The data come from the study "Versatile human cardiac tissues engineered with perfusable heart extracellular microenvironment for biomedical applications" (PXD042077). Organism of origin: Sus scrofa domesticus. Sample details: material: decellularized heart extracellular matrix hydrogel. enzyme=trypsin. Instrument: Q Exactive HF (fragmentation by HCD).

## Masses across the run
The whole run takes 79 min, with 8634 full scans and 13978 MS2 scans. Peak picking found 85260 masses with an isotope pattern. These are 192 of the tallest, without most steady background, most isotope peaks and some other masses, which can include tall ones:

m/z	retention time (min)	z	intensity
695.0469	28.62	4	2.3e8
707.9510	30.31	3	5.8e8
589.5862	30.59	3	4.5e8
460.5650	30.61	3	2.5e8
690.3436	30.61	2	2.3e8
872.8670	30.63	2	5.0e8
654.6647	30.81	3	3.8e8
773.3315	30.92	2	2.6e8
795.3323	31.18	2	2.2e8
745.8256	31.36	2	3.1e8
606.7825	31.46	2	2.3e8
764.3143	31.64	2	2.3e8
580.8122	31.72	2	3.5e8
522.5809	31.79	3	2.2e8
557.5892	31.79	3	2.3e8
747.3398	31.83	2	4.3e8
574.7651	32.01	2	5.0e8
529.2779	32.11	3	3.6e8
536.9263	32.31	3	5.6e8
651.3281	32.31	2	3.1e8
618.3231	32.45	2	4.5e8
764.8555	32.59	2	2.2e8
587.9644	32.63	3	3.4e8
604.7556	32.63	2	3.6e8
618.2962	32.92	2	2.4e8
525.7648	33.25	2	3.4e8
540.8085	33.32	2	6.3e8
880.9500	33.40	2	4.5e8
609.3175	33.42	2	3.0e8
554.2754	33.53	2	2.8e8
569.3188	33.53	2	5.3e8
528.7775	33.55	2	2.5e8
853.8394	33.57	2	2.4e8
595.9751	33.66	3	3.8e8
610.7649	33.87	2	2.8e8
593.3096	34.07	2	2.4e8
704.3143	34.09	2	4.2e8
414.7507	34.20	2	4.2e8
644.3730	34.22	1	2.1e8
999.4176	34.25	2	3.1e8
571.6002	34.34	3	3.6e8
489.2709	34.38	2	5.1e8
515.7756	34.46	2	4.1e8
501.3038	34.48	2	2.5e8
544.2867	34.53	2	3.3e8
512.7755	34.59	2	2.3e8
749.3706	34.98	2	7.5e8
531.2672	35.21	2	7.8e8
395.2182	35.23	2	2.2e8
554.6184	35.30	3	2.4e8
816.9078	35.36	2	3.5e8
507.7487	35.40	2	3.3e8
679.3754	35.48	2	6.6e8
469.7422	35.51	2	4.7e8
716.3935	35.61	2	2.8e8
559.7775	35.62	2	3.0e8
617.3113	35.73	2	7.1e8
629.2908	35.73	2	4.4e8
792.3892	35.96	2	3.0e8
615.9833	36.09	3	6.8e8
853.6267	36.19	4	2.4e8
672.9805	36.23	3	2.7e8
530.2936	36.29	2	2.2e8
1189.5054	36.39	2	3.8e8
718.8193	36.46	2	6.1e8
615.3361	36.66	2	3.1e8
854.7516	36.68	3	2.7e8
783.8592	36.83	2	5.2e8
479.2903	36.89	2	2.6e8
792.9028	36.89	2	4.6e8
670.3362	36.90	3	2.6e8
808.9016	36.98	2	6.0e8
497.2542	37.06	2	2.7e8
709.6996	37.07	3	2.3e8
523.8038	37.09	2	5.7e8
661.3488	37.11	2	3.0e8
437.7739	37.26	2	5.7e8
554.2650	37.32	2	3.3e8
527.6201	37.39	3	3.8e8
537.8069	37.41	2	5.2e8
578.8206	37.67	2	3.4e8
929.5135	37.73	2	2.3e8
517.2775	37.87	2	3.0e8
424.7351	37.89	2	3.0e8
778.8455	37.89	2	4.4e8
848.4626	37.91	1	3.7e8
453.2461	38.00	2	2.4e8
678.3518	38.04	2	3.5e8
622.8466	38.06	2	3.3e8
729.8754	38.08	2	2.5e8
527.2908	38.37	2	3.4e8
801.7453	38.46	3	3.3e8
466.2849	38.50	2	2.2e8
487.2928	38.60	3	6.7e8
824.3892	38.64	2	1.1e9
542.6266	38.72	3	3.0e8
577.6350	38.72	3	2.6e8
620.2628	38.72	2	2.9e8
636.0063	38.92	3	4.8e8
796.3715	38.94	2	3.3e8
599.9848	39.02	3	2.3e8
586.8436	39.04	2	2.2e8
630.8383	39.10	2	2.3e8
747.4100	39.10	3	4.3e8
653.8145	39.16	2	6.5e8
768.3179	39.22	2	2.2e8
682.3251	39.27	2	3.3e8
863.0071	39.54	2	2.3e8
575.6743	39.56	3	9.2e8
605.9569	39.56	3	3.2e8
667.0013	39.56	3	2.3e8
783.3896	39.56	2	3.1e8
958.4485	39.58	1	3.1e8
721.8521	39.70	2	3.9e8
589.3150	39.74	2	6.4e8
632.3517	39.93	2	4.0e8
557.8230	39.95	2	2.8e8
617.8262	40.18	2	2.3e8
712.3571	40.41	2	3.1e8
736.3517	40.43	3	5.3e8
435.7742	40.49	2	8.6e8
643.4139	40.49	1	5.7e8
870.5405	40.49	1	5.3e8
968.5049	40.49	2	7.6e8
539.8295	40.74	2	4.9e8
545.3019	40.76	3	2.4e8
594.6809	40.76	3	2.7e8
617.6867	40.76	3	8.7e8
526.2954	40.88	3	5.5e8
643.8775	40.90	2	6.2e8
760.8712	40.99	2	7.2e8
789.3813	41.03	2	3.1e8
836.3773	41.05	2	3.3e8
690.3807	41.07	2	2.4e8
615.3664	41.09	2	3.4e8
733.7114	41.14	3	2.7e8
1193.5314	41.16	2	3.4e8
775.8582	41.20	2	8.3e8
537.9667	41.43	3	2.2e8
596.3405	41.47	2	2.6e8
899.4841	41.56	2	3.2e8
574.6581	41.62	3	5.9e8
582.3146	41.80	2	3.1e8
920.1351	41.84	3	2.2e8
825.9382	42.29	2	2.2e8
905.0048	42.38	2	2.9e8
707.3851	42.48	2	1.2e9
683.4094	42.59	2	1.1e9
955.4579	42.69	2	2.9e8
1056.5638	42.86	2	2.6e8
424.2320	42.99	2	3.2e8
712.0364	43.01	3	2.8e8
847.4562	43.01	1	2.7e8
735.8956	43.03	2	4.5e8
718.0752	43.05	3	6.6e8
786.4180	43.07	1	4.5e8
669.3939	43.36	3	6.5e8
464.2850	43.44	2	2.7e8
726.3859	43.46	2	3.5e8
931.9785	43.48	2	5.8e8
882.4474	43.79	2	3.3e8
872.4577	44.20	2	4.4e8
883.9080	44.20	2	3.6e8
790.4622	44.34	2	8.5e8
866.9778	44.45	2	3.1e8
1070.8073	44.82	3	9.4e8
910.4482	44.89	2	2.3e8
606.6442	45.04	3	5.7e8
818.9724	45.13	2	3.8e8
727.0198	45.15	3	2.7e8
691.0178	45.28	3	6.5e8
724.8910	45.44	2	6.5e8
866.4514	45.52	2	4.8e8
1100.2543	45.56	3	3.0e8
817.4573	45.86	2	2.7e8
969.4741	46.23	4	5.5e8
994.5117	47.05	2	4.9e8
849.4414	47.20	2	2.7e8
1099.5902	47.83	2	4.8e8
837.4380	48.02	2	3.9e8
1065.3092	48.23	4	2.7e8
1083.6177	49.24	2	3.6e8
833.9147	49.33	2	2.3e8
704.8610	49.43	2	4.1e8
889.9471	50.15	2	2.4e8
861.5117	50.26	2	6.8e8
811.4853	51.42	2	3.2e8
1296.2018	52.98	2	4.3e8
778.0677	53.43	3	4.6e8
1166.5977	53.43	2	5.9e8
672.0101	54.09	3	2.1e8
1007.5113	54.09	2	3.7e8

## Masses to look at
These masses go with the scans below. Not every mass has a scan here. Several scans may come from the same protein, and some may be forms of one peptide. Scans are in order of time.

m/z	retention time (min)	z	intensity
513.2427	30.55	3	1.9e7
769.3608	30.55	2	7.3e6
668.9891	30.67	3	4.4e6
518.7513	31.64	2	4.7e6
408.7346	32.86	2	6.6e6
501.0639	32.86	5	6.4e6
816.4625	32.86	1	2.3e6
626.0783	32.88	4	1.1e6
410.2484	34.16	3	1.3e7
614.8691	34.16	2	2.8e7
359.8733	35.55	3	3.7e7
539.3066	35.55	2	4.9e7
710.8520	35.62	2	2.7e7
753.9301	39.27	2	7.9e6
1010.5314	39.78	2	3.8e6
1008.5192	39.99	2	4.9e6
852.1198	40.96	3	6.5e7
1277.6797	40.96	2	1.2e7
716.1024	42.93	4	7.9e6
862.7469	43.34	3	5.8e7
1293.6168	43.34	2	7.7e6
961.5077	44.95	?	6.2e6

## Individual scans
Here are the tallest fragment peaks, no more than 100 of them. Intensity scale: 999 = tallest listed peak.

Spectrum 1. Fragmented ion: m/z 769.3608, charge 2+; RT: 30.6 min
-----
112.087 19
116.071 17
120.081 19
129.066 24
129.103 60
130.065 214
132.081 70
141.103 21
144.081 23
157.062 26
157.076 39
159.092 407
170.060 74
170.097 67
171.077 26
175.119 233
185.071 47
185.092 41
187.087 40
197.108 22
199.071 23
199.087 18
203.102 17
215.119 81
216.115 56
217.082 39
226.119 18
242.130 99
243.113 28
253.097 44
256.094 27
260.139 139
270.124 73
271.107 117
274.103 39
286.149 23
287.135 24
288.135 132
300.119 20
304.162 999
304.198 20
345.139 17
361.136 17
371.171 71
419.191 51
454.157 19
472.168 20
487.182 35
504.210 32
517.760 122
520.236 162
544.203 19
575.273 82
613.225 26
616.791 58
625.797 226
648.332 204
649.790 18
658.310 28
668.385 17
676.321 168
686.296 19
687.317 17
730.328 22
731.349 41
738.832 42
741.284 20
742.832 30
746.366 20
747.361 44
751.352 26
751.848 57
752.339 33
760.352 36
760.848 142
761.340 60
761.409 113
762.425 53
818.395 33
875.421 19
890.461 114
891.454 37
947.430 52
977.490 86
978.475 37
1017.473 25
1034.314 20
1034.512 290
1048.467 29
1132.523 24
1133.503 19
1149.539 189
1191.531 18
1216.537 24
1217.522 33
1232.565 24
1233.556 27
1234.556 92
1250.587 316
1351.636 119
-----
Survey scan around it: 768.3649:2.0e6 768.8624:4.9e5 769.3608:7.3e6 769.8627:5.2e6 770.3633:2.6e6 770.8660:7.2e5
Suggested sequence: WTTDGSEIKTDER (confidence 0.99)
Protein: Titin (A0A8D0P1X1)
Peak identities:
ion	m/z
y1	175.119
y2	304.162
y3	419.191
y4	520.236
y5	648.332
y6	761.409
y7	890.461
y8	977.490
y9	1034.512
y9(2+)	517.760
y10	1149.539
y10(2+)	575.273
y11	1250.587
y11(2+)	625.797
y12	1351.636
y12(2+)	676.321
b2	288.135
b4	504.210
b11	1234.556
y2-H2O	286.149
y2-NH3	287.135
y11-H2O	1232.565
y11-NH3	1233.556
y11-H2O(2+)	616.791
b2-H2O	270.124
b3-H2O	371.171
a2	260.139
prec-H2O(2+)	760.352
prec-NH3(2+)	760.848
int(TT-H2O)	185.092
int(TD-H2O)	199.071
int(TT)	203.102
int(TD)	217.082
int(TDG-H2O)	256.094
int(TDG)	274.103
int(TDGS)	361.136
Imm-R-NH3	112.087
Imm-W	159.092

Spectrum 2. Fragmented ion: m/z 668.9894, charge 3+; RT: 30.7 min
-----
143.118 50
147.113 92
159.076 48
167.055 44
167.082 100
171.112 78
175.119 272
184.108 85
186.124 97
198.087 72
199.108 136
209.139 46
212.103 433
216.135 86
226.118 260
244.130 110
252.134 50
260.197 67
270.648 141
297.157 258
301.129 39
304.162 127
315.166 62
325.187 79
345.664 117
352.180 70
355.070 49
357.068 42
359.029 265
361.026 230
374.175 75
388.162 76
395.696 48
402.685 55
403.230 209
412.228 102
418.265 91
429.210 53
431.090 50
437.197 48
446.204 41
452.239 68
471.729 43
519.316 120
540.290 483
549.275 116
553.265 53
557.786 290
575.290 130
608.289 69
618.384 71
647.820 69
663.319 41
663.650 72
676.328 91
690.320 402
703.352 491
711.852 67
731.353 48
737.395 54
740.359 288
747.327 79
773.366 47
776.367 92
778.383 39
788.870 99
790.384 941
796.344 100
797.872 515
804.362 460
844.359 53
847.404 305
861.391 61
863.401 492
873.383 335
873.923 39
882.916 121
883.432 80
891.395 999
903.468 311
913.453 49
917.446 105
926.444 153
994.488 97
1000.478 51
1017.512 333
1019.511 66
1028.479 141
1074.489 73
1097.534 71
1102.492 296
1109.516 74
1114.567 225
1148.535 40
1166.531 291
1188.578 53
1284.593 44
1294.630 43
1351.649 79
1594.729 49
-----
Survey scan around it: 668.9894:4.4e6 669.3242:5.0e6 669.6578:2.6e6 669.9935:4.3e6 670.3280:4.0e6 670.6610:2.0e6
Suggested sequence: [+57.0215]-RPTYDGGSPNLSYHVER (confidence 0.55) / something else (confidence 0.45)
Protein: Titin (A0A8D0P1X1), if the peptide is right
Peak identities:
ion	m/z
y1	175.119
y2	304.162
y3	403.230
y4	540.290
y4(2+)	270.648
y5	703.352
y5(2+)	352.180
y6	790.384
y6(2+)	395.696
y7	903.468
y7(2+)	452.239
y8	1017.512
y9	1114.567
y9(2+)	557.786
b3	412.228
b4	575.290
b5	690.320
b5(2+)	345.664
b6(2+)	374.175
b7	804.362
b7(2+)	402.685
b8	891.395
b8(2+)	446.204
b10	1102.492
b11(2+)	608.289
y8-NH3	1000.478
y9-NH3	1097.534
y9-NH3(2+)	549.275
b8-H2O	873.383
b8-H2O(2+)	437.197
b12-H2O	1284.593
a7	776.367
a8	863.401
a10	1074.489
prec-NH3(3+)	663.319
int(PT-CO)	171.112
int(PN-CO)	184.108
int(PT)	199.108
int(PN)	212.103
int(NLS-H2O)	297.157
int(YH)	301.129
int(NLS)	315.166
int(PNL)	325.187
int(SYH)	388.162
prec-NH3(3+)+i	663.650

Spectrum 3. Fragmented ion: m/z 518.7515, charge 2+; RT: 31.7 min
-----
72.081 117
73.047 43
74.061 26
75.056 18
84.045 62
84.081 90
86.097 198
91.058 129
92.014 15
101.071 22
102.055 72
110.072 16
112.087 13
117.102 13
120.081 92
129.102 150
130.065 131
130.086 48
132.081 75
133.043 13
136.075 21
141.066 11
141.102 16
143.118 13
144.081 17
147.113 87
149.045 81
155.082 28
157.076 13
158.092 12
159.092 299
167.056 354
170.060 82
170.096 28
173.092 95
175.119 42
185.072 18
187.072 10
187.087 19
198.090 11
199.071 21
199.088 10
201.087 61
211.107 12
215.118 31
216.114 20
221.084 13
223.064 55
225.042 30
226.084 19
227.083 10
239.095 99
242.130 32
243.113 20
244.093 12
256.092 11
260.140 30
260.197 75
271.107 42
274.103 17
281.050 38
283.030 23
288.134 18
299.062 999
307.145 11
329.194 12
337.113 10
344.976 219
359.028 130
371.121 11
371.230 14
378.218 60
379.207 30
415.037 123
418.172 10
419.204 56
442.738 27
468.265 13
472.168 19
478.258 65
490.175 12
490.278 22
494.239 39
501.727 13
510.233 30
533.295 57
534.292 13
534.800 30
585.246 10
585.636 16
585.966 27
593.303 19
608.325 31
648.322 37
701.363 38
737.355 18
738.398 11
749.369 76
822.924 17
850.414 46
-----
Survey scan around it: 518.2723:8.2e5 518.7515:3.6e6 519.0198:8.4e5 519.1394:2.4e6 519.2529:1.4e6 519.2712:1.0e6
Against scan 1, this peptide measures about 501.22 Da lighter. Shared peaks include that scan's b2. Moved by the same mass: scan 1's y5 to 147.113 (y1 here), y6 to 260.197 (y2 here), y9 to 533.295 (y5 here), y10 to 648.322 (y6 here), y11 to 749.369 (y7 here).
Suggested sequence: WTTDGSEIK (confidence 0.99)
Protein: Titin (A0A8D0P1X1)
Peak identities:
ion	m/z
y1	147.113
y2	260.197
y5	533.295
y6	648.322
y7	749.369
y8	850.414
b2	288.134
y1-H2O	129.102
y1-NH3	130.086
y3-H2O	371.230
a2	260.140
prec-NH3(2+)	510.233
Imm-T	74.061
Imm-E-H2O	84.045
Imm-K-NH3	84.081
Imm-L/I	86.097
Imm-E	102.055
Imm-W	159.092

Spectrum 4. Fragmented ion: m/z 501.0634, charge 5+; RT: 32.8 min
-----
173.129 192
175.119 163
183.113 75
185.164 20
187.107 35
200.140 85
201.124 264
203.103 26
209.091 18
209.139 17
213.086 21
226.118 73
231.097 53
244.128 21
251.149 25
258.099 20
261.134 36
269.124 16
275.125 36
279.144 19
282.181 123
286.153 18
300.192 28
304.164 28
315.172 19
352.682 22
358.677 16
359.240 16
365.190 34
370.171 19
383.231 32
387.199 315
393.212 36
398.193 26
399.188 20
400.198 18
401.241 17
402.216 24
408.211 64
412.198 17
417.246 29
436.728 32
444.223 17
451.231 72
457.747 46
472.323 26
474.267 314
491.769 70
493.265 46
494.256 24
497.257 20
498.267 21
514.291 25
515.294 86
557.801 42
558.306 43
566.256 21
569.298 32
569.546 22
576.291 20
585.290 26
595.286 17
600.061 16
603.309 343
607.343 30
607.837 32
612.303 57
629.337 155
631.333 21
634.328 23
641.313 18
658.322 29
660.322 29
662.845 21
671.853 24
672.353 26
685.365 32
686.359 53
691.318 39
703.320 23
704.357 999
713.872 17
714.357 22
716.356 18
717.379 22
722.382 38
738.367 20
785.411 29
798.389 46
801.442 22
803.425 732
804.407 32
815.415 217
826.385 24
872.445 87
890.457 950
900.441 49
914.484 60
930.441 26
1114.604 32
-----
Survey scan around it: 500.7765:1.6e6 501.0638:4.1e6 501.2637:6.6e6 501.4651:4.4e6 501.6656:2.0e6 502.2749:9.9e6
Suggested sequence: NLHHVDVDKTEVSLVWNKPDR (confidence 0.99)
Protein: Titin (A0A8D0P1X1)
Peak identities:
ion	m/z
y1	175.119
y3	387.199
y4	515.294
y5	629.337
y5(2+)	315.172
y7	914.484
y7(2+)	457.747
y8(2+)	514.291
y9	1114.604
y9(2+)	557.801
y10(2+)	607.343
y11(2+)	671.853
y12(2+)	722.382
y16(3+)	634.328
b3	365.190
b6(2+)	358.677
b7	815.415
b7(2+)	408.211
b8	930.441
y3-NH3	370.171
y4-NH3	498.267
y5-NH3	612.303
y12-NH3(2+)	713.872
b7-NH3	798.389
b14-H2O(2+)	785.411
a2	200.140
int(VSL-H2O)	282.181
int(VSL)	300.192
int(VWN)	400.198
int(HVDV)	451.231
y9(2+)+i	558.306
y11(2+)+i	672.353

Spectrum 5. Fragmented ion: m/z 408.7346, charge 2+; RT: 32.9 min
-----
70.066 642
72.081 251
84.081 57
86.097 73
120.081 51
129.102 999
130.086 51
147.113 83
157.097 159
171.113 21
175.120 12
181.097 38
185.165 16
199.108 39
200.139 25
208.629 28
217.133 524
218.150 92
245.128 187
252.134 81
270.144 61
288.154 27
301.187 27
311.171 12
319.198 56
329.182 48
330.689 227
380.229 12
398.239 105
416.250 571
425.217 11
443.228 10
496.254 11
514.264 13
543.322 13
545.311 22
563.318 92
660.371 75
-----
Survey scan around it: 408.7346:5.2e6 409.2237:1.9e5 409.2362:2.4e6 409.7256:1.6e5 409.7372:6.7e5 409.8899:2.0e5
Suggested sequence: GVPFPTAK (confidence 0.99)
Protein: Titin (A0A8D0P1X1)
Peak identities:
ion	m/z
y1	147.113
y2	218.150
y3	319.198
y4	416.250
y4(2+)	208.629
y5	563.318
y6	660.371
y6(2+)	330.689
b2	157.097
y1-NH3	130.086
y2-H2O	200.139
y3-H2O	301.187
y4-H2O	398.239
y5-H2O	545.311
a2	129.102
int(PT-CO)	171.113
int(PT-H2O)	181.097
int(PT)	199.108
int(PF-CO)	217.133
int(PF)	245.128
int(PTA-H2O)	252.134
int(PTA)	270.144
int(PFPT)	443.228
int(PFPTA)	514.264
Imm-P	70.066
Imm-V	72.081
Imm-K-NH3	84.081
Imm-F	120.081

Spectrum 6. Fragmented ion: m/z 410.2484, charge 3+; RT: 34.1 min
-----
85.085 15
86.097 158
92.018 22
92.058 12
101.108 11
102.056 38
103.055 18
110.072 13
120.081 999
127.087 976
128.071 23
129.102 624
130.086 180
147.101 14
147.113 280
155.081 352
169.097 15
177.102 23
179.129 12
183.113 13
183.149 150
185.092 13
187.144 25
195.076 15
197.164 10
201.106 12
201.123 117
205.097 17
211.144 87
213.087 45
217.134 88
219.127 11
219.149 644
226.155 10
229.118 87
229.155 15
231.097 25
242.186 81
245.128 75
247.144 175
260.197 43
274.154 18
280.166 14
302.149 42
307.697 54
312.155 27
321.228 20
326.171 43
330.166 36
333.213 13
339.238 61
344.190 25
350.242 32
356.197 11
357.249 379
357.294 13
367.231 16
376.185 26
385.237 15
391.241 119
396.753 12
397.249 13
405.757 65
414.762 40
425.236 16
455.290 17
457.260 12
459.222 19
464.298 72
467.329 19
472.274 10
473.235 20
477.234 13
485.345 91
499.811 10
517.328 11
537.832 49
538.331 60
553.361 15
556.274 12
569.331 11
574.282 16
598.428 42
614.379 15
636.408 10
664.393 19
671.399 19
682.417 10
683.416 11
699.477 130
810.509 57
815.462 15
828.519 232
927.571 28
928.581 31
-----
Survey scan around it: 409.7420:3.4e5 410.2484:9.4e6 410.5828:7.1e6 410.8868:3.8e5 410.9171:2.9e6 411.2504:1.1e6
Suggested sequence: GPFVETLKPIK (confidence 0.99)
Protein: Titin (A0A8D0P1X1)
Peak identities:
ion	m/z
y1	147.113
y2	260.197
y3	357.249
y3(2+)	179.129
y4	485.345
y5	598.428
y6	699.477
y6(2+)	350.242
y7	828.519
y7(2+)	414.762
y8(2+)	464.298
y9(2+)	537.832
y10(3+)	391.241
b2	155.081
b3	302.149
y1-H2O	129.102
y1-NH3	130.086
y2-H2O	242.186
y3-H2O	339.238
y7-H2O	810.509
y7-H2O(2+)	405.757
y8-H2O(2+)	455.290
a2	127.087
a3	274.154
int(PI-CO)	183.149
int(VE-CO)	201.123
int(PI)	211.144
int(ET-H2O)	213.087
int(PF-CO)	217.134
int(FV-CO)	219.149
int(KP)	226.155
int(VE)	229.118
int(ET)	231.097
int(PF)	245.128
int(FV)	247.144
int(VET-H2O)	312.155
int(VET)	330.166
int(FVE)	376.185
int(ETLK)	472.274
int(FVET)	477.234
Imm-L/I	86.097
Imm-K	101.108
Imm-E	102.056
Imm-F	120.081
y9(2+)+i	538.331

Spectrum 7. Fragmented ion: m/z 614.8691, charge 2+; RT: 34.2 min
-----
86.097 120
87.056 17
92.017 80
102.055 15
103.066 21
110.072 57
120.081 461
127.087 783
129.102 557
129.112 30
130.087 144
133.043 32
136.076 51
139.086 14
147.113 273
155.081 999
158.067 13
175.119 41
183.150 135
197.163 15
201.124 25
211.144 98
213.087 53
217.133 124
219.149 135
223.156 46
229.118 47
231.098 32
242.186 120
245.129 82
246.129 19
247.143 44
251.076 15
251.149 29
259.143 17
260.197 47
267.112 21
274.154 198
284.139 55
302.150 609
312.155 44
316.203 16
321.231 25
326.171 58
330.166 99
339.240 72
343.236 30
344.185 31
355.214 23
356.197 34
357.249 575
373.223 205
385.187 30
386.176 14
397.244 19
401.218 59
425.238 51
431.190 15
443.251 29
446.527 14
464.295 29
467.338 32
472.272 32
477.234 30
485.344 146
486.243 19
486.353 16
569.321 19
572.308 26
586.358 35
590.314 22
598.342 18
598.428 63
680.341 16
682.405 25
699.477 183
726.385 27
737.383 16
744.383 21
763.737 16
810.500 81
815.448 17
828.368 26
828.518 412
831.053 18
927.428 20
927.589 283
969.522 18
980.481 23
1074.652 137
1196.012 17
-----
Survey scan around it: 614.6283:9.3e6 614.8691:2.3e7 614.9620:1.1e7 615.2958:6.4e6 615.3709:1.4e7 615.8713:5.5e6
Same neutral mass as scan 6, in a different charge state and at about the same time. The peaks in common include that scan's y1, y2, y3, y4, y5, y6, y7 and y8(2+).
Suggested sequence: GPFVETLKPIK (confidence 0.99)
Protein: Titin (A0A8D0P1X1)
Peak identities:
ion	m/z
y1	147.113
y2	260.197
y3	357.249
y4	485.344
y5	598.428
y6	699.477
y7	828.518
y8	927.589
y8(2+)	464.295
y9	1074.652
y10(2+)	586.358
b2	155.081
b3	302.150
b4	401.218
y1-H2O	129.102
y1-NH3	130.087
y2-H2O	242.186
y3-H2O	339.240
b3-H2O	284.139
b7-H2O	726.385
a2	127.087
a3	274.154
a4	373.223
int(PI-CO)	183.150
int(VE-CO)	201.124
int(PI)	211.144
int(ET-H2O)	213.087
int(PF-CO)	217.133
int(FV-CO)	219.149
int(VE)	229.118
int(ET)	231.098
int(PF)	245.129
int(FV)	247.143
int(VET-H2O)	312.155
int(VET)	330.166
int(TLK)	343.236
int(VETL)	443.251
int(FVET)	477.234
Imm-L/I	86.097
Imm-E	102.055
Imm-F	120.081

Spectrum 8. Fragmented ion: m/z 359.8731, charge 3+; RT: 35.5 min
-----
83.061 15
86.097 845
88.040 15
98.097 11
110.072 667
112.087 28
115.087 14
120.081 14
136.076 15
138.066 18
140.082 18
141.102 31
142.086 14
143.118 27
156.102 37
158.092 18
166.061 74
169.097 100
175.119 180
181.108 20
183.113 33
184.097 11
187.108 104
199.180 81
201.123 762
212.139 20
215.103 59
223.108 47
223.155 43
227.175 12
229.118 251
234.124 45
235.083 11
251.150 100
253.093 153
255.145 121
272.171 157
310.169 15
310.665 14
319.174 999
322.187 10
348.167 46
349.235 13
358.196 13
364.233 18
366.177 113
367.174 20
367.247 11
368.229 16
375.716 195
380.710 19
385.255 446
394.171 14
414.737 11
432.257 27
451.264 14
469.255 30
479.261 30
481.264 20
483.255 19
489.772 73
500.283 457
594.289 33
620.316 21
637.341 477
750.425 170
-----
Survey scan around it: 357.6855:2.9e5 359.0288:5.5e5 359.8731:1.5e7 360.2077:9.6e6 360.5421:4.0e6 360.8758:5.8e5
Suggested sequence: VDIIHDLPR (confidence 0.99)
Protein: Titin (A0A8D0P1X1)
Peak identities:
ion	m/z
y1	175.119
y2	272.171
y3	385.255
y4	500.283
y5	637.341
y5(2+)	319.174
y6	750.425
y6(2+)	375.716
y7(2+)	432.257
y8(2+)	489.772
b2	215.103
y1-NH3	158.092
y2-NH3	255.145
y3-H2O	367.247
y3-NH3	368.229
y4-NH3	483.255
y5-NH3	620.316
y5-H2O(2+)	310.169
a2	187.108
int(II-CO)	199.180
int(DI-CO)	201.123
int(IH-CO)	223.155
int(II)	227.175
int(DI)	229.118
int(IH)	251.150
int(HD)	253.093
int(IIH)	364.233
int(IHD)	366.177
int(DIIH)	479.261
Imm-L/I	86.097
Imm-D	88.040
Imm-H	110.072
Imm-R-NH3	112.087

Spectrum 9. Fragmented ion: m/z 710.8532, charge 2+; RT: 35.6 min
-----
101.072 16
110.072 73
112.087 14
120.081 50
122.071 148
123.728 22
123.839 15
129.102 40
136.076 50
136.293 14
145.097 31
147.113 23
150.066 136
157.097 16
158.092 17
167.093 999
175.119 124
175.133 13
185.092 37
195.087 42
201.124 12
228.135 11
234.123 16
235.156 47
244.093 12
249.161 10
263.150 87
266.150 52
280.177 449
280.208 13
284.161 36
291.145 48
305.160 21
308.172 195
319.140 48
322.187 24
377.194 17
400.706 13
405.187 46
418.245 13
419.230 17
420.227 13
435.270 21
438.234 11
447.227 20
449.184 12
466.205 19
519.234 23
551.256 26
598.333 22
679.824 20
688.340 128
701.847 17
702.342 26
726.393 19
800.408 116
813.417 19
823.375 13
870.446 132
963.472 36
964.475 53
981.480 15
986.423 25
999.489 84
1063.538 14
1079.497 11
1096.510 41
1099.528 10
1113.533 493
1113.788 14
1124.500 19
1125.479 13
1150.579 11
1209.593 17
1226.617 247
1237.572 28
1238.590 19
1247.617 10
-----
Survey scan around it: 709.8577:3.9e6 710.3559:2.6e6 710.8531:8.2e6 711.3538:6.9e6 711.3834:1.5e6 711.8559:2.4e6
Suggested sequence: H[+57.0215]LNEGSQYLFR (confidence 0.65) / [+57.0215]-HLNEGSQYLFR (confidence 0.25)
Localization is not certain.
Protein: Titin (A0A8D0P1X1)
Peak identities, taking the likeliest candidate:
ion	m/z
y1	175.119
y2	322.187
y3	435.270
y4	598.333
y5	726.393
y6	813.417
y7	870.446
y8	999.489
y9	1113.533
y10	1226.617
b2	308.172
b4	551.256
b7	823.375
b8	986.423
y1-NH3	158.092
y2-NH3	305.160
y3-NH3	418.245
y8-H2O	981.480
y9-NH3	1096.510
y10-NH3	1209.593
b3-NH3	405.187
a1	167.093
a2	280.177
prec-H2O(2+)	701.847
prec-NH3(2+)	702.342
int(LN)	228.135
int(NE)	244.093
Imm-Q	101.072
Imm-H	110.072
Imm-R-NH3	112.087
Imm-F	120.081
Imm-Y	136.076

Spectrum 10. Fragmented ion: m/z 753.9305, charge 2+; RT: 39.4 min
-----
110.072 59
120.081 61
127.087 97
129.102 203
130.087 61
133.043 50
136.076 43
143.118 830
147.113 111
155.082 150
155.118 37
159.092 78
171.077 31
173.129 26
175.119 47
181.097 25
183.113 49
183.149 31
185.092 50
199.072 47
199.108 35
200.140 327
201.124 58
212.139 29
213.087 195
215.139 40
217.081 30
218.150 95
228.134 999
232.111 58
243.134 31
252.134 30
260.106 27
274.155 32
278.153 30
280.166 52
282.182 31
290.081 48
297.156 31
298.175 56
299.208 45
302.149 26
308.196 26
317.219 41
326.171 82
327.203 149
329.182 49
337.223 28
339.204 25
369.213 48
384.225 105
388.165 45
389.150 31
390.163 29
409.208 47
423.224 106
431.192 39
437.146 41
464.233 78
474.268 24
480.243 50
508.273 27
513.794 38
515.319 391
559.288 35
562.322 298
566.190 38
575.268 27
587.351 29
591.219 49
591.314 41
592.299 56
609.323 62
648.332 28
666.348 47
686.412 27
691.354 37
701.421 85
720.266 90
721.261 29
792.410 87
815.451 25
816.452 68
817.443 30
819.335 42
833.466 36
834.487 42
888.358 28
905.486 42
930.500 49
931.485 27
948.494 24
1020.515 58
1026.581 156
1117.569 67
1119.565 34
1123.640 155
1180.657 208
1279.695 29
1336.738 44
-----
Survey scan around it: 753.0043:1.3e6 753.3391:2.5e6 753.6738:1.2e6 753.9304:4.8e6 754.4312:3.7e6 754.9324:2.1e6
Suggested sequence: [+57.0215]-IGVGPPLDSVPTVAK (confidence 0.90)
Protein: Titin (A0A8D0P1X1)
Peak identities:
ion	m/z
y1	147.113
y2	218.150
y3	317.219
y5	515.319
y7	701.421
y8	816.452
y10	1026.581
y10(2+)	513.794
y11	1123.640
y11(2+)	562.322
y12	1180.657
y14	1336.738
b2	228.134
b3	327.203
b4	384.225
y1-H2O	129.102
y1-NH3	130.087
y2-NH3	201.124
a1	143.118
a2	200.140
a3	299.208
int(GP-CO)	127.087
int(GP)	155.082
int(PT-H2O)	181.097
int(PT)	199.108
int(GPP)	252.134
int(VPT-H2O)	280.166
int(VPT)	298.175
int(PPL)	308.196
int(PLD)	326.171
int(PTVA)	369.213
int(PPLD)	423.224
int(PPLDSV)	609.323

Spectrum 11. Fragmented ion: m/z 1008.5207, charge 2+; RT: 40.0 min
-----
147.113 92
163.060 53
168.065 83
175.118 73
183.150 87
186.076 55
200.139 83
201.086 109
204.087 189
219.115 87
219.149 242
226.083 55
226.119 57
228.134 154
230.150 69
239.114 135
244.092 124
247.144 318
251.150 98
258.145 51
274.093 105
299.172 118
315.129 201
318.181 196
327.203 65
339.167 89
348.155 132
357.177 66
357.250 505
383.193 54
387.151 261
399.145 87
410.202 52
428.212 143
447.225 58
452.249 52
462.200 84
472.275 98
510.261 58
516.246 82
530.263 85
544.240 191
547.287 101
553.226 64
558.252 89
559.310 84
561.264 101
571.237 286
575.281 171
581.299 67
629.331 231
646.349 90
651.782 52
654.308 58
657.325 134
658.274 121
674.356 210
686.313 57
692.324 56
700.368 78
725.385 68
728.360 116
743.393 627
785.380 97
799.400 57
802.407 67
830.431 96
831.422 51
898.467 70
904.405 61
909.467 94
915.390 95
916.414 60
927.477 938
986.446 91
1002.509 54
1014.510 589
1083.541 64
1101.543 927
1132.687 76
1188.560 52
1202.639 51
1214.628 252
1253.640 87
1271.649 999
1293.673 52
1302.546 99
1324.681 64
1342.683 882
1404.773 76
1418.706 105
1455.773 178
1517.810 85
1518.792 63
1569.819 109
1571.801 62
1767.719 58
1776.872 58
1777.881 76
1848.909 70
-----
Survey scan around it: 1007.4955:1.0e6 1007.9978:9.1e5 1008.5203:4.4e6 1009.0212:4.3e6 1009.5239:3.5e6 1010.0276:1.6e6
Suggested sequence: VFAENLAGLSSPSPSSDPIK (confidence 0.99)
Protein: Titin (A0A8D0P1X1)
Peak identities:
ion	m/z
y1	147.113
y3	357.250
y4	472.275
y5	559.310
y6	646.349
y7	743.393
y8	830.431
y9	927.477
y10	1014.510
y11	1101.543
y12	1214.628
y13	1271.649
y14	1342.683
y15	1455.773
y16	1569.819
b2	247.144
b3	318.181
b4	447.225
b5	561.264
b6	674.356
b8	802.407
y7-H2O	725.385
y9-H2O	909.467
y11-H2O	1083.541
y13-H2O	1253.640
y14-H2O	1324.681
b5-NH3	544.240
b6-NH3	657.325
b7-NH3	728.360
b8-NH3	785.380
b9-NH3	898.467
a2	219.149
int(NL-CO)	200.139
int(AE)	201.086
int(FA)	219.115
int(EN-H2O)	226.083
int(NL)	228.134
int(EN)	244.092
int(GLS)	258.145
int(NLA)	299.172
int(AEN)	315.129
int(ENL-H2O)	339.167
int(FAE)	348.155
int(ENL)	357.177
int(PSSD)	387.151
int(AENL)	428.212
int(FAEN)	462.200
int(PSPSSD)	571.237

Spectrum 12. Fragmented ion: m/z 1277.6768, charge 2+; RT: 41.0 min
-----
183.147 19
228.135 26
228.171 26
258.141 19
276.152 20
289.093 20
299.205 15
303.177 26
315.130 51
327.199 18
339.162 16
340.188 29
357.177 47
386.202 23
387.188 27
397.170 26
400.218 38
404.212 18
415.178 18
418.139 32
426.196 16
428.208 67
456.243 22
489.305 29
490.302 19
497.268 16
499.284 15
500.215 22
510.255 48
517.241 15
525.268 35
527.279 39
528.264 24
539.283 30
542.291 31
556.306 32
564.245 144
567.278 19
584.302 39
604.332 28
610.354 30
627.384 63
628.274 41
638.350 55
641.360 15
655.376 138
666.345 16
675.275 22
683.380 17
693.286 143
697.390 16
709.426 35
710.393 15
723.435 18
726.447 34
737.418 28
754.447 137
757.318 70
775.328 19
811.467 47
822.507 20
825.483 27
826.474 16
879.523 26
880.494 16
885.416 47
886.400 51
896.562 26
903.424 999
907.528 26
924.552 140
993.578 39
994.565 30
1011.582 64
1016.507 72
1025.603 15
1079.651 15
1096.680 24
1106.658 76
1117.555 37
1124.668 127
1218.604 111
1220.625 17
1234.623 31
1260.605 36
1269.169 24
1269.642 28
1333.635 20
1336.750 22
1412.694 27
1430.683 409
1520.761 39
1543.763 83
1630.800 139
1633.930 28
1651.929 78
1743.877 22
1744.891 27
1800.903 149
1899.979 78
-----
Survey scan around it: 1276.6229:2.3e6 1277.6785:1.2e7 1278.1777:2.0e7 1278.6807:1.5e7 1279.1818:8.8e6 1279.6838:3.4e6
Suggested sequence: VKAENIVGLSLPDTTIPIEC[+57.0215]QEK (confidence 0.99)
Protein: Titin (A0A8D0P1X1)
Peak identities:
ion	m/z
y2	276.152
y3	404.212
y4	564.245
y5	693.286
y7	903.424
y8	1016.507
y9	1117.555
y10	1218.604
y11	1333.635
y12	1430.683
y13	1543.763
y14	1630.800
y15	1743.877
y16	1800.903
y17	1899.979
b2	228.171
b3	299.205
b5	542.291
b6	655.376
b7	754.447
b8	811.467
b9	924.552
b10	1011.582
b11	1124.668
b13	1336.750
b16	1651.929
b16(2+)	826.474
y2-H2O	258.141
y3-H2O	386.202
y3-NH3	387.188
y5-H2O	675.275
y7-H2O	885.416
y7-NH3	886.400
b5-NH3	525.268
b6-NH3	638.350
b7-NH3	737.418
b9-NH3	907.528
b10-H2O	993.578
b10-NH3	994.565
b11-H2O	1106.658
b14-H2O(2+)	710.393
b16-H2O	1633.930
a6	627.384
a7	726.447
a9	896.562
a11	1096.680
prec-NH3(2+)	1269.169
int(NI)	228.135
int(AEN)	315.130
int(PIE)	340.188
int(ENI)	357.177
int(EC[+57.0215]Q)	418.139
int(ENIV)	456.243
int(PIEC[+57.0215])	500.215
int(PDTTI)	528.264
int(PIEC[+57.0215]Q)	628.274
int(PIEC[+57.0215]QE)	757.318
y15+i	1744.891

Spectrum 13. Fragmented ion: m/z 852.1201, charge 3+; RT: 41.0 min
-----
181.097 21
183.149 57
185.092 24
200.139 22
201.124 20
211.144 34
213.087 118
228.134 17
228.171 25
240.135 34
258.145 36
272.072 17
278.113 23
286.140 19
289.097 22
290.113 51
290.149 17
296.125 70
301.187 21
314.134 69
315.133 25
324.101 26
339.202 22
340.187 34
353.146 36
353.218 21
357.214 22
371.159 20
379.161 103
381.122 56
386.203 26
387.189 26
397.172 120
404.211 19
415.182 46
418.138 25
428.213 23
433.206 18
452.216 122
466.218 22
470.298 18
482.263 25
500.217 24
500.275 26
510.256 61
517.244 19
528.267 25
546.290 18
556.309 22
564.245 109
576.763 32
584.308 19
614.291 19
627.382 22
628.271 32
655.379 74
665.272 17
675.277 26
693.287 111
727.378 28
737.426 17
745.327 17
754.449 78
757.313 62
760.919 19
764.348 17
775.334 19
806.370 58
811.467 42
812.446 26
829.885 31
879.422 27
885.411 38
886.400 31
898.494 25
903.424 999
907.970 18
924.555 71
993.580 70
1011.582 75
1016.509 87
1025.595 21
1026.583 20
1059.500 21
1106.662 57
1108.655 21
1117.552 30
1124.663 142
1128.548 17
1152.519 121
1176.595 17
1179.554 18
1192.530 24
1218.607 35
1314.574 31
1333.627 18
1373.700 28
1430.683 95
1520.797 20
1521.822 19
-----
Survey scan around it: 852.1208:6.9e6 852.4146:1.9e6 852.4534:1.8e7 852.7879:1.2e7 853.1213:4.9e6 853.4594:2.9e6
Same neutral mass as scan 12, in a different charge state and at about the same time. The peaks in common include that scan's y4, y5, y7, y8, y9, y10, y11 and y12.
Suggested sequence: VKAENIVGLSLPDTTIPIEC[+57.0215]QEK (confidence 0.98)
Protein: Titin (A0A8D0P1X1)
Peak identities:
ion	m/z
y3	404.211
y4	564.245
y5	693.287
y6	806.370
y7	903.424
y7(2+)	452.216
y8	1016.509
y9	1117.552
y10	1218.607
y11	1333.627
y12	1430.683
b2	228.171
b6	655.379
b7	754.449
b8	811.467
b9	924.555
b10	1011.582
b11	1124.663
y2-H2O	258.145
y3-H2O	386.203
y3-NH3	387.189
y5-H2O	675.277
y7-H2O	885.411
y7-NH3	886.400
b2-NH3	211.144
b7-NH3	737.426
b10-H2O	993.580
b11-H2O	1106.662
b15-NH3	1521.822
b15-H2O(2+)	760.919
a6	627.382
int(PD-CO)	185.092
int(KA)	200.139
int(LS)	201.124
int(PD)	213.087
int(NI)	228.134
int(C[+57.0215]Q)	289.097
int(PDT-H2O)	296.125
int(PDT)	314.134
int(PIE)	340.187
int(VGLS)	357.214
int(PDTT)	415.182
int(EC[+57.0215]Q)	418.138
int(AENI)	428.213
int(PIEC[+57.0215])	500.217
int(PDTTI)	528.267
int(PIEC[+57.0215]Q)	628.271
int(PIEC[+57.0215]QE)	757.313

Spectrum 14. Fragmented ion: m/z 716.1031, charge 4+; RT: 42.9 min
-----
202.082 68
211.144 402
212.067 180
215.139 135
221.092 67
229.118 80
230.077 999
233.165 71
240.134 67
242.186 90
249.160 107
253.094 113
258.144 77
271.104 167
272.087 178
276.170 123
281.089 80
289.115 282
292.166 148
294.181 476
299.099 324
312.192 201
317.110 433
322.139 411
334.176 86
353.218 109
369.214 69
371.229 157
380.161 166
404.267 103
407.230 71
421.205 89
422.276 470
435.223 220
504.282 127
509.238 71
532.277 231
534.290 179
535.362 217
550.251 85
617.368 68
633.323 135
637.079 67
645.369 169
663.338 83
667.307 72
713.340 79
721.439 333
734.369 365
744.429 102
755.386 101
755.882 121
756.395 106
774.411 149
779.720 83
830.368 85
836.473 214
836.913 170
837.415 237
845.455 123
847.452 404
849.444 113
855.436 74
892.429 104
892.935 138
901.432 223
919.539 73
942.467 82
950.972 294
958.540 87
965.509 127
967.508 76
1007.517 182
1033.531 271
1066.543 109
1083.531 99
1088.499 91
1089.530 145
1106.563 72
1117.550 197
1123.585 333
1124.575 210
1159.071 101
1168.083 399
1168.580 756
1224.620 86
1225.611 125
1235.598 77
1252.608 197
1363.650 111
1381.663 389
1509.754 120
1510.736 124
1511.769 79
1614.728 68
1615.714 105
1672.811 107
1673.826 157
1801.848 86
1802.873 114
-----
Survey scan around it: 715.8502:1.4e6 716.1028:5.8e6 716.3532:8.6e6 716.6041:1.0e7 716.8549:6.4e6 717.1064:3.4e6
Suggested sequence: DGGSPITGYLVEYKEEGTEDWIKFK (confidence 0.99)
Protein: Titin (A0A8D0P1X1)
Peak identities:
ion	m/z
y2	294.181
y3	422.276
y4	535.362
y5	721.439
y6	836.473
y7	965.509
y8	1066.543
y9	1123.585
y10	1252.608
y11	1381.663
y12	1509.754
y12(2+)	755.386
y13	1672.811
y13(2+)	836.913
y14	1801.848
y14(2+)	901.432
y15(2+)	950.972
y16(2+)	1007.517
y18(2+)	1117.550
y19(2+)	1168.083
y20(2+)	1224.620
b3	230.077
b4	317.110
y2-H2O	276.170
y3-H2O	404.267
y9-NH3	1106.563
y10-NH3	1235.598
y11-H2O	1363.650
y14-H2O(2+)	892.429
y14-NH3(2+)	892.935
y15-NH3(2+)	942.467
y19-H2O(2+)	1159.071
b3-H2O	212.067
b4-H2O	299.099
b6-H2O	509.238
b8-H2O	667.307
b9-H2O	830.368
a3	202.082
a4	289.115
int(PI)	211.144
int(IT)	215.139
int(GY)	221.092
int(VE)	229.118
int(KE-H2O)	240.134
int(IK)	242.186
int(KE)	258.144
int(YK)	292.166
int(PIT)	312.192
int(TGY)	322.139
int(GYL)	334.176
int(PITG)	369.214
int(EYK)	421.205
int(ITGY)	435.223
int(PITGY)	532.277
int(EYKE)	550.251
y12(2+)+i	755.882
y13(2+)+i	837.415
y19(2+)+i	1168.580
y13+i	1673.826

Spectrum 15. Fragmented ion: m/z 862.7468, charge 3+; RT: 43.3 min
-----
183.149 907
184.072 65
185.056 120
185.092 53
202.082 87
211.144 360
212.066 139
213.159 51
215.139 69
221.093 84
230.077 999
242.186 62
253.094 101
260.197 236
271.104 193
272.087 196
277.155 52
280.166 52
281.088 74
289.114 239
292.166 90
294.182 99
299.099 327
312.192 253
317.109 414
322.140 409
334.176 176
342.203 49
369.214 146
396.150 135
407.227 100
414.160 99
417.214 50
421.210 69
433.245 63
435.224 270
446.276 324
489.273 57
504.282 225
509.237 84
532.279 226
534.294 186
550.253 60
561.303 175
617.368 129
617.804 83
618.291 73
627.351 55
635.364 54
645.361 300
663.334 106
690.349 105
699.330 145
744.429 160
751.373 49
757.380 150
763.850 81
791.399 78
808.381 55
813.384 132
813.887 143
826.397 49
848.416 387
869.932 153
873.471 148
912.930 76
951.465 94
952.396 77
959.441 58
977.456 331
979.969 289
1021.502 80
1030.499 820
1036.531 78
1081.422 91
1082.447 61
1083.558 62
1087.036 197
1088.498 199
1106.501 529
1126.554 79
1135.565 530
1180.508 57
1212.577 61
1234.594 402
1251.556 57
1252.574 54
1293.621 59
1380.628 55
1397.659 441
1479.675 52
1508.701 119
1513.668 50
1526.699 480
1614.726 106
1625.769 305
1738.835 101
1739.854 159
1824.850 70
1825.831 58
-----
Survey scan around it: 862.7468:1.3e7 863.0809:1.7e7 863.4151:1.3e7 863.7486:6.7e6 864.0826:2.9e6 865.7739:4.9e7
Against scan 14, this peptide measures about 275.16 Da lighter. Shared peaks include that scan's b3 and b4. Moved by the same mass: scan 14's y4 to 260.197 (y2 here), y5 to 446.276 (y3 here), y6 to 561.303 (y4 here), y7 to 690.349 (y5 here), y9 to 848.416 (y7 here).
Suggested sequence: DGGSPITGYLVEYKEEGTEDWIK (confidence 0.99)
Protein: Titin (A0A8D0P1X1)
Peak identities:
ion	m/z
y2	260.197
y3	446.276
y4	561.303
y5	690.349
y6	791.399
y7	848.416
y8	977.456
y9	1106.501
y10	1234.594
y10(2+)	617.804
y11	1397.659
y11(2+)	699.330
y12	1526.699
y12(2+)	763.850
y13	1625.769
y13(2+)	813.384
y14(2+)	869.932
y15(2+)	951.465
y16(2+)	979.969
y17(2+)	1030.499
y18(2+)	1087.036
y19(2+)	1135.565
b3	230.077
b4	317.109
b5	414.160
b16	1738.835
y2-H2O	242.186
y8-H2O	959.441
y9-H2O	1088.498
y11-NH3	1380.628
y12-H2O	1508.701
y17-H2O(2+)	1021.502
y19-H2O(2+)	1126.554
b3-H2O	212.066
b4-H2O	299.099
b5-H2O	396.150
b6-H2O	509.237
a3	202.082
a4	289.114
prec(2+)	1293.621
int(PI-CO)	183.149
int(SP)	185.092
int(PI)	211.144
int(LV)	213.159
int(IT)	215.139
int(GY)	221.093
int(YL)	277.155
int(YK)	292.166
int(PIT-H2O)	294.182
int(PIT)	312.192
int(TGY)	322.140
int(GYL)	334.176
int(LVE)	342.203
int(PITG)	369.214
int(EYK)	421.210
int(GYLV)	433.245
int(ITGY)	435.224
int(PITGY)	532.279
int(EYKE)	550.253
int(PITGYL)	645.361
y13(2+)+i	813.887

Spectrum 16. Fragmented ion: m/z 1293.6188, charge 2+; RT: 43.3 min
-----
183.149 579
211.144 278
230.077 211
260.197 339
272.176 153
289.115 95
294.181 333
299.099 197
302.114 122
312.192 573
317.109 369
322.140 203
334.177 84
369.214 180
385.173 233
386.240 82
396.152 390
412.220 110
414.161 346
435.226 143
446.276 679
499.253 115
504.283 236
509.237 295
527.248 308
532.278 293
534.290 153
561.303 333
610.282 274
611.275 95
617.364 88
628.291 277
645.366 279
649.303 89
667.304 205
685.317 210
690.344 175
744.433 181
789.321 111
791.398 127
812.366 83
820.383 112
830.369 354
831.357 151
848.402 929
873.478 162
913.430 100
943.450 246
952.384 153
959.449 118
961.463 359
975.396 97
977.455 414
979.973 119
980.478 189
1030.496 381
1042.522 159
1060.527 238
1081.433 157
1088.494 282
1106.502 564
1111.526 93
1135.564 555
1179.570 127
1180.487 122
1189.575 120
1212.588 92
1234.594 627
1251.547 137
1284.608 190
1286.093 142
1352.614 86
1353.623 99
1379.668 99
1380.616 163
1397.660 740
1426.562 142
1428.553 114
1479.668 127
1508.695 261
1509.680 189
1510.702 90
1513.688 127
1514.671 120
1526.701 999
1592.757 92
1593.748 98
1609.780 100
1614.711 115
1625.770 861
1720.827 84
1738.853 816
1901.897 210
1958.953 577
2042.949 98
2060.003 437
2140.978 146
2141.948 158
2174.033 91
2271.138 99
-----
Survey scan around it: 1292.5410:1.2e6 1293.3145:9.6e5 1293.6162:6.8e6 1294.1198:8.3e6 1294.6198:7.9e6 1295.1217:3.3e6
The same neutral mass as scan 15, at another charge and at about the same time. Recurring here: scan 15's y9, y10, y11, y12, y13, y16(2+), y17(2+) and y19(2+).
Suggested sequence: DGGSPITGYLVEYKEEGTEDWIK (confidence 0.99)
Protein: Titin (A0A8D0P1X1)
Peak identities:
ion	m/z
y2	260.197
y3	446.276
y4	561.303
y5	690.344
y6	791.398
y8	977.455
y9	1106.502
y10	1234.594
y11	1397.660
y12	1526.701
y13	1625.770
y14	1738.853
y16	1958.953
y16(2+)	979.973
y17	2060.003
y17(2+)	1030.496
y19(2+)	1135.564
b3	230.077
b4	317.109
b5	414.161
b6	527.248
b7	628.291
b8	685.317
b10	961.463
b11	1060.527
b12	1189.575
b15	1609.780
y8-H2O	959.449
y9-H2O	1088.494
y12-H2O	1508.695
y12-NH3	1509.680
y17-NH3	2042.949
b4-H2O	299.099
b5-H2O	396.152
b6-H2O	509.237
b7-H2O	610.282
b8-H2O	667.304
b9-H2O	830.369
b10-H2O	943.450
b11-H2O	1042.522
b15-NH3	1592.757
a4	289.115
a6	499.253
prec-H2O(2+)	1284.608
int(PI-CO)	183.149
int(PI)	211.144
int(PIT-H2O)	294.181
int(DW)	302.114
int(PIT)	312.192
int(TGY)	322.140
int(GYL)	334.177
int(PITG)	369.214
int(ITGY)	435.226
int(PITGY)	532.278
y16(2+)+i	980.478
b15-NH3+i	1593.748

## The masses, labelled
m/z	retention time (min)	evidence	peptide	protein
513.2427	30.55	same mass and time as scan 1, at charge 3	WTTDGSEIKTDER	Titin (A0A8D0P1X1)
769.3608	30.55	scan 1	WTTDGSEIKTDER	Titin (A0A8D0P1X1)
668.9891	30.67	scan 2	[+57.0215]-RPTYDGGSPNLSYHVER (uncertain)	Titin (A0A8D0P1X1), if the peptide is right
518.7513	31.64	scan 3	WTTDGSEIK	Titin (A0A8D0P1X1)
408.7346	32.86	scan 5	GVPFPTAK	Titin (A0A8D0P1X1)
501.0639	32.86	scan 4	NLHHVDVDKTEVSLVWNKPDR	Titin (A0A8D0P1X1)
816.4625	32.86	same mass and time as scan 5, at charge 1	GVPFPTAK	Titin (A0A8D0P1X1)
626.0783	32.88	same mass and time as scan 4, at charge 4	NLHHVDVDKTEVSLVWNKPDR	Titin (A0A8D0P1X1)
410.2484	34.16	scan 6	GPFVETLKPIK	Titin (A0A8D0P1X1)
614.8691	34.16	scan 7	GPFVETLKPIK	Titin (A0A8D0P1X1)
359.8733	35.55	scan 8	VDIIHDLPR	Titin (A0A8D0P1X1)
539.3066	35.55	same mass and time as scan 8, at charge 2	VDIIHDLPR	Titin (A0A8D0P1X1)
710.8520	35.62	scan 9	H[+57.0215]LNEGSQYLFR (site uncertain)	Titin (A0A8D0P1X1)
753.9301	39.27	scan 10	[+57.0215]-IGVGPPLDSVPTVAK	Titin (A0A8D0P1X1)
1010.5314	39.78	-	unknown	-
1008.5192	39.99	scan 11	VFAENLAGLSSPSPSSDPIK	Titin (A0A8D0P1X1)
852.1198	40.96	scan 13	VKAENIVGLSLPDTTIPIEC[+57.0215]QEK	Titin (A0A8D0P1X1)
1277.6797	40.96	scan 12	VKAENIVGLSLPDTTIPIEC[+57.0215]QEK	Titin (A0A8D0P1X1)
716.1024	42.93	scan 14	DGGSPITGYLVEYKEEGTEDWIKFK	Titin (A0A8D0P1X1)
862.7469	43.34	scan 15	DGGSPITGYLVEYKEEGTEDWIK	Titin (A0A8D0P1X1)
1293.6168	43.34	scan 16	DGGSPITGYLVEYKEEGTEDWIK	Titin (A0A8D0P1X1)
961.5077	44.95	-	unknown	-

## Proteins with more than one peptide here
- Scans 1, 3, 4, 5, 6, 7, 8, 9, 10, 11, 12, 13, 14, 15 and 16: 12 peptides of Titin (A0A8D0P1X1). These scans cover residues 10980-10990, 11000-11010, 11023-11068, 11090-11112, 11144-11164, 11292-11306, 11385-11404 and 11563-11571 of its 27034 residues. Scan 2 may belong here too.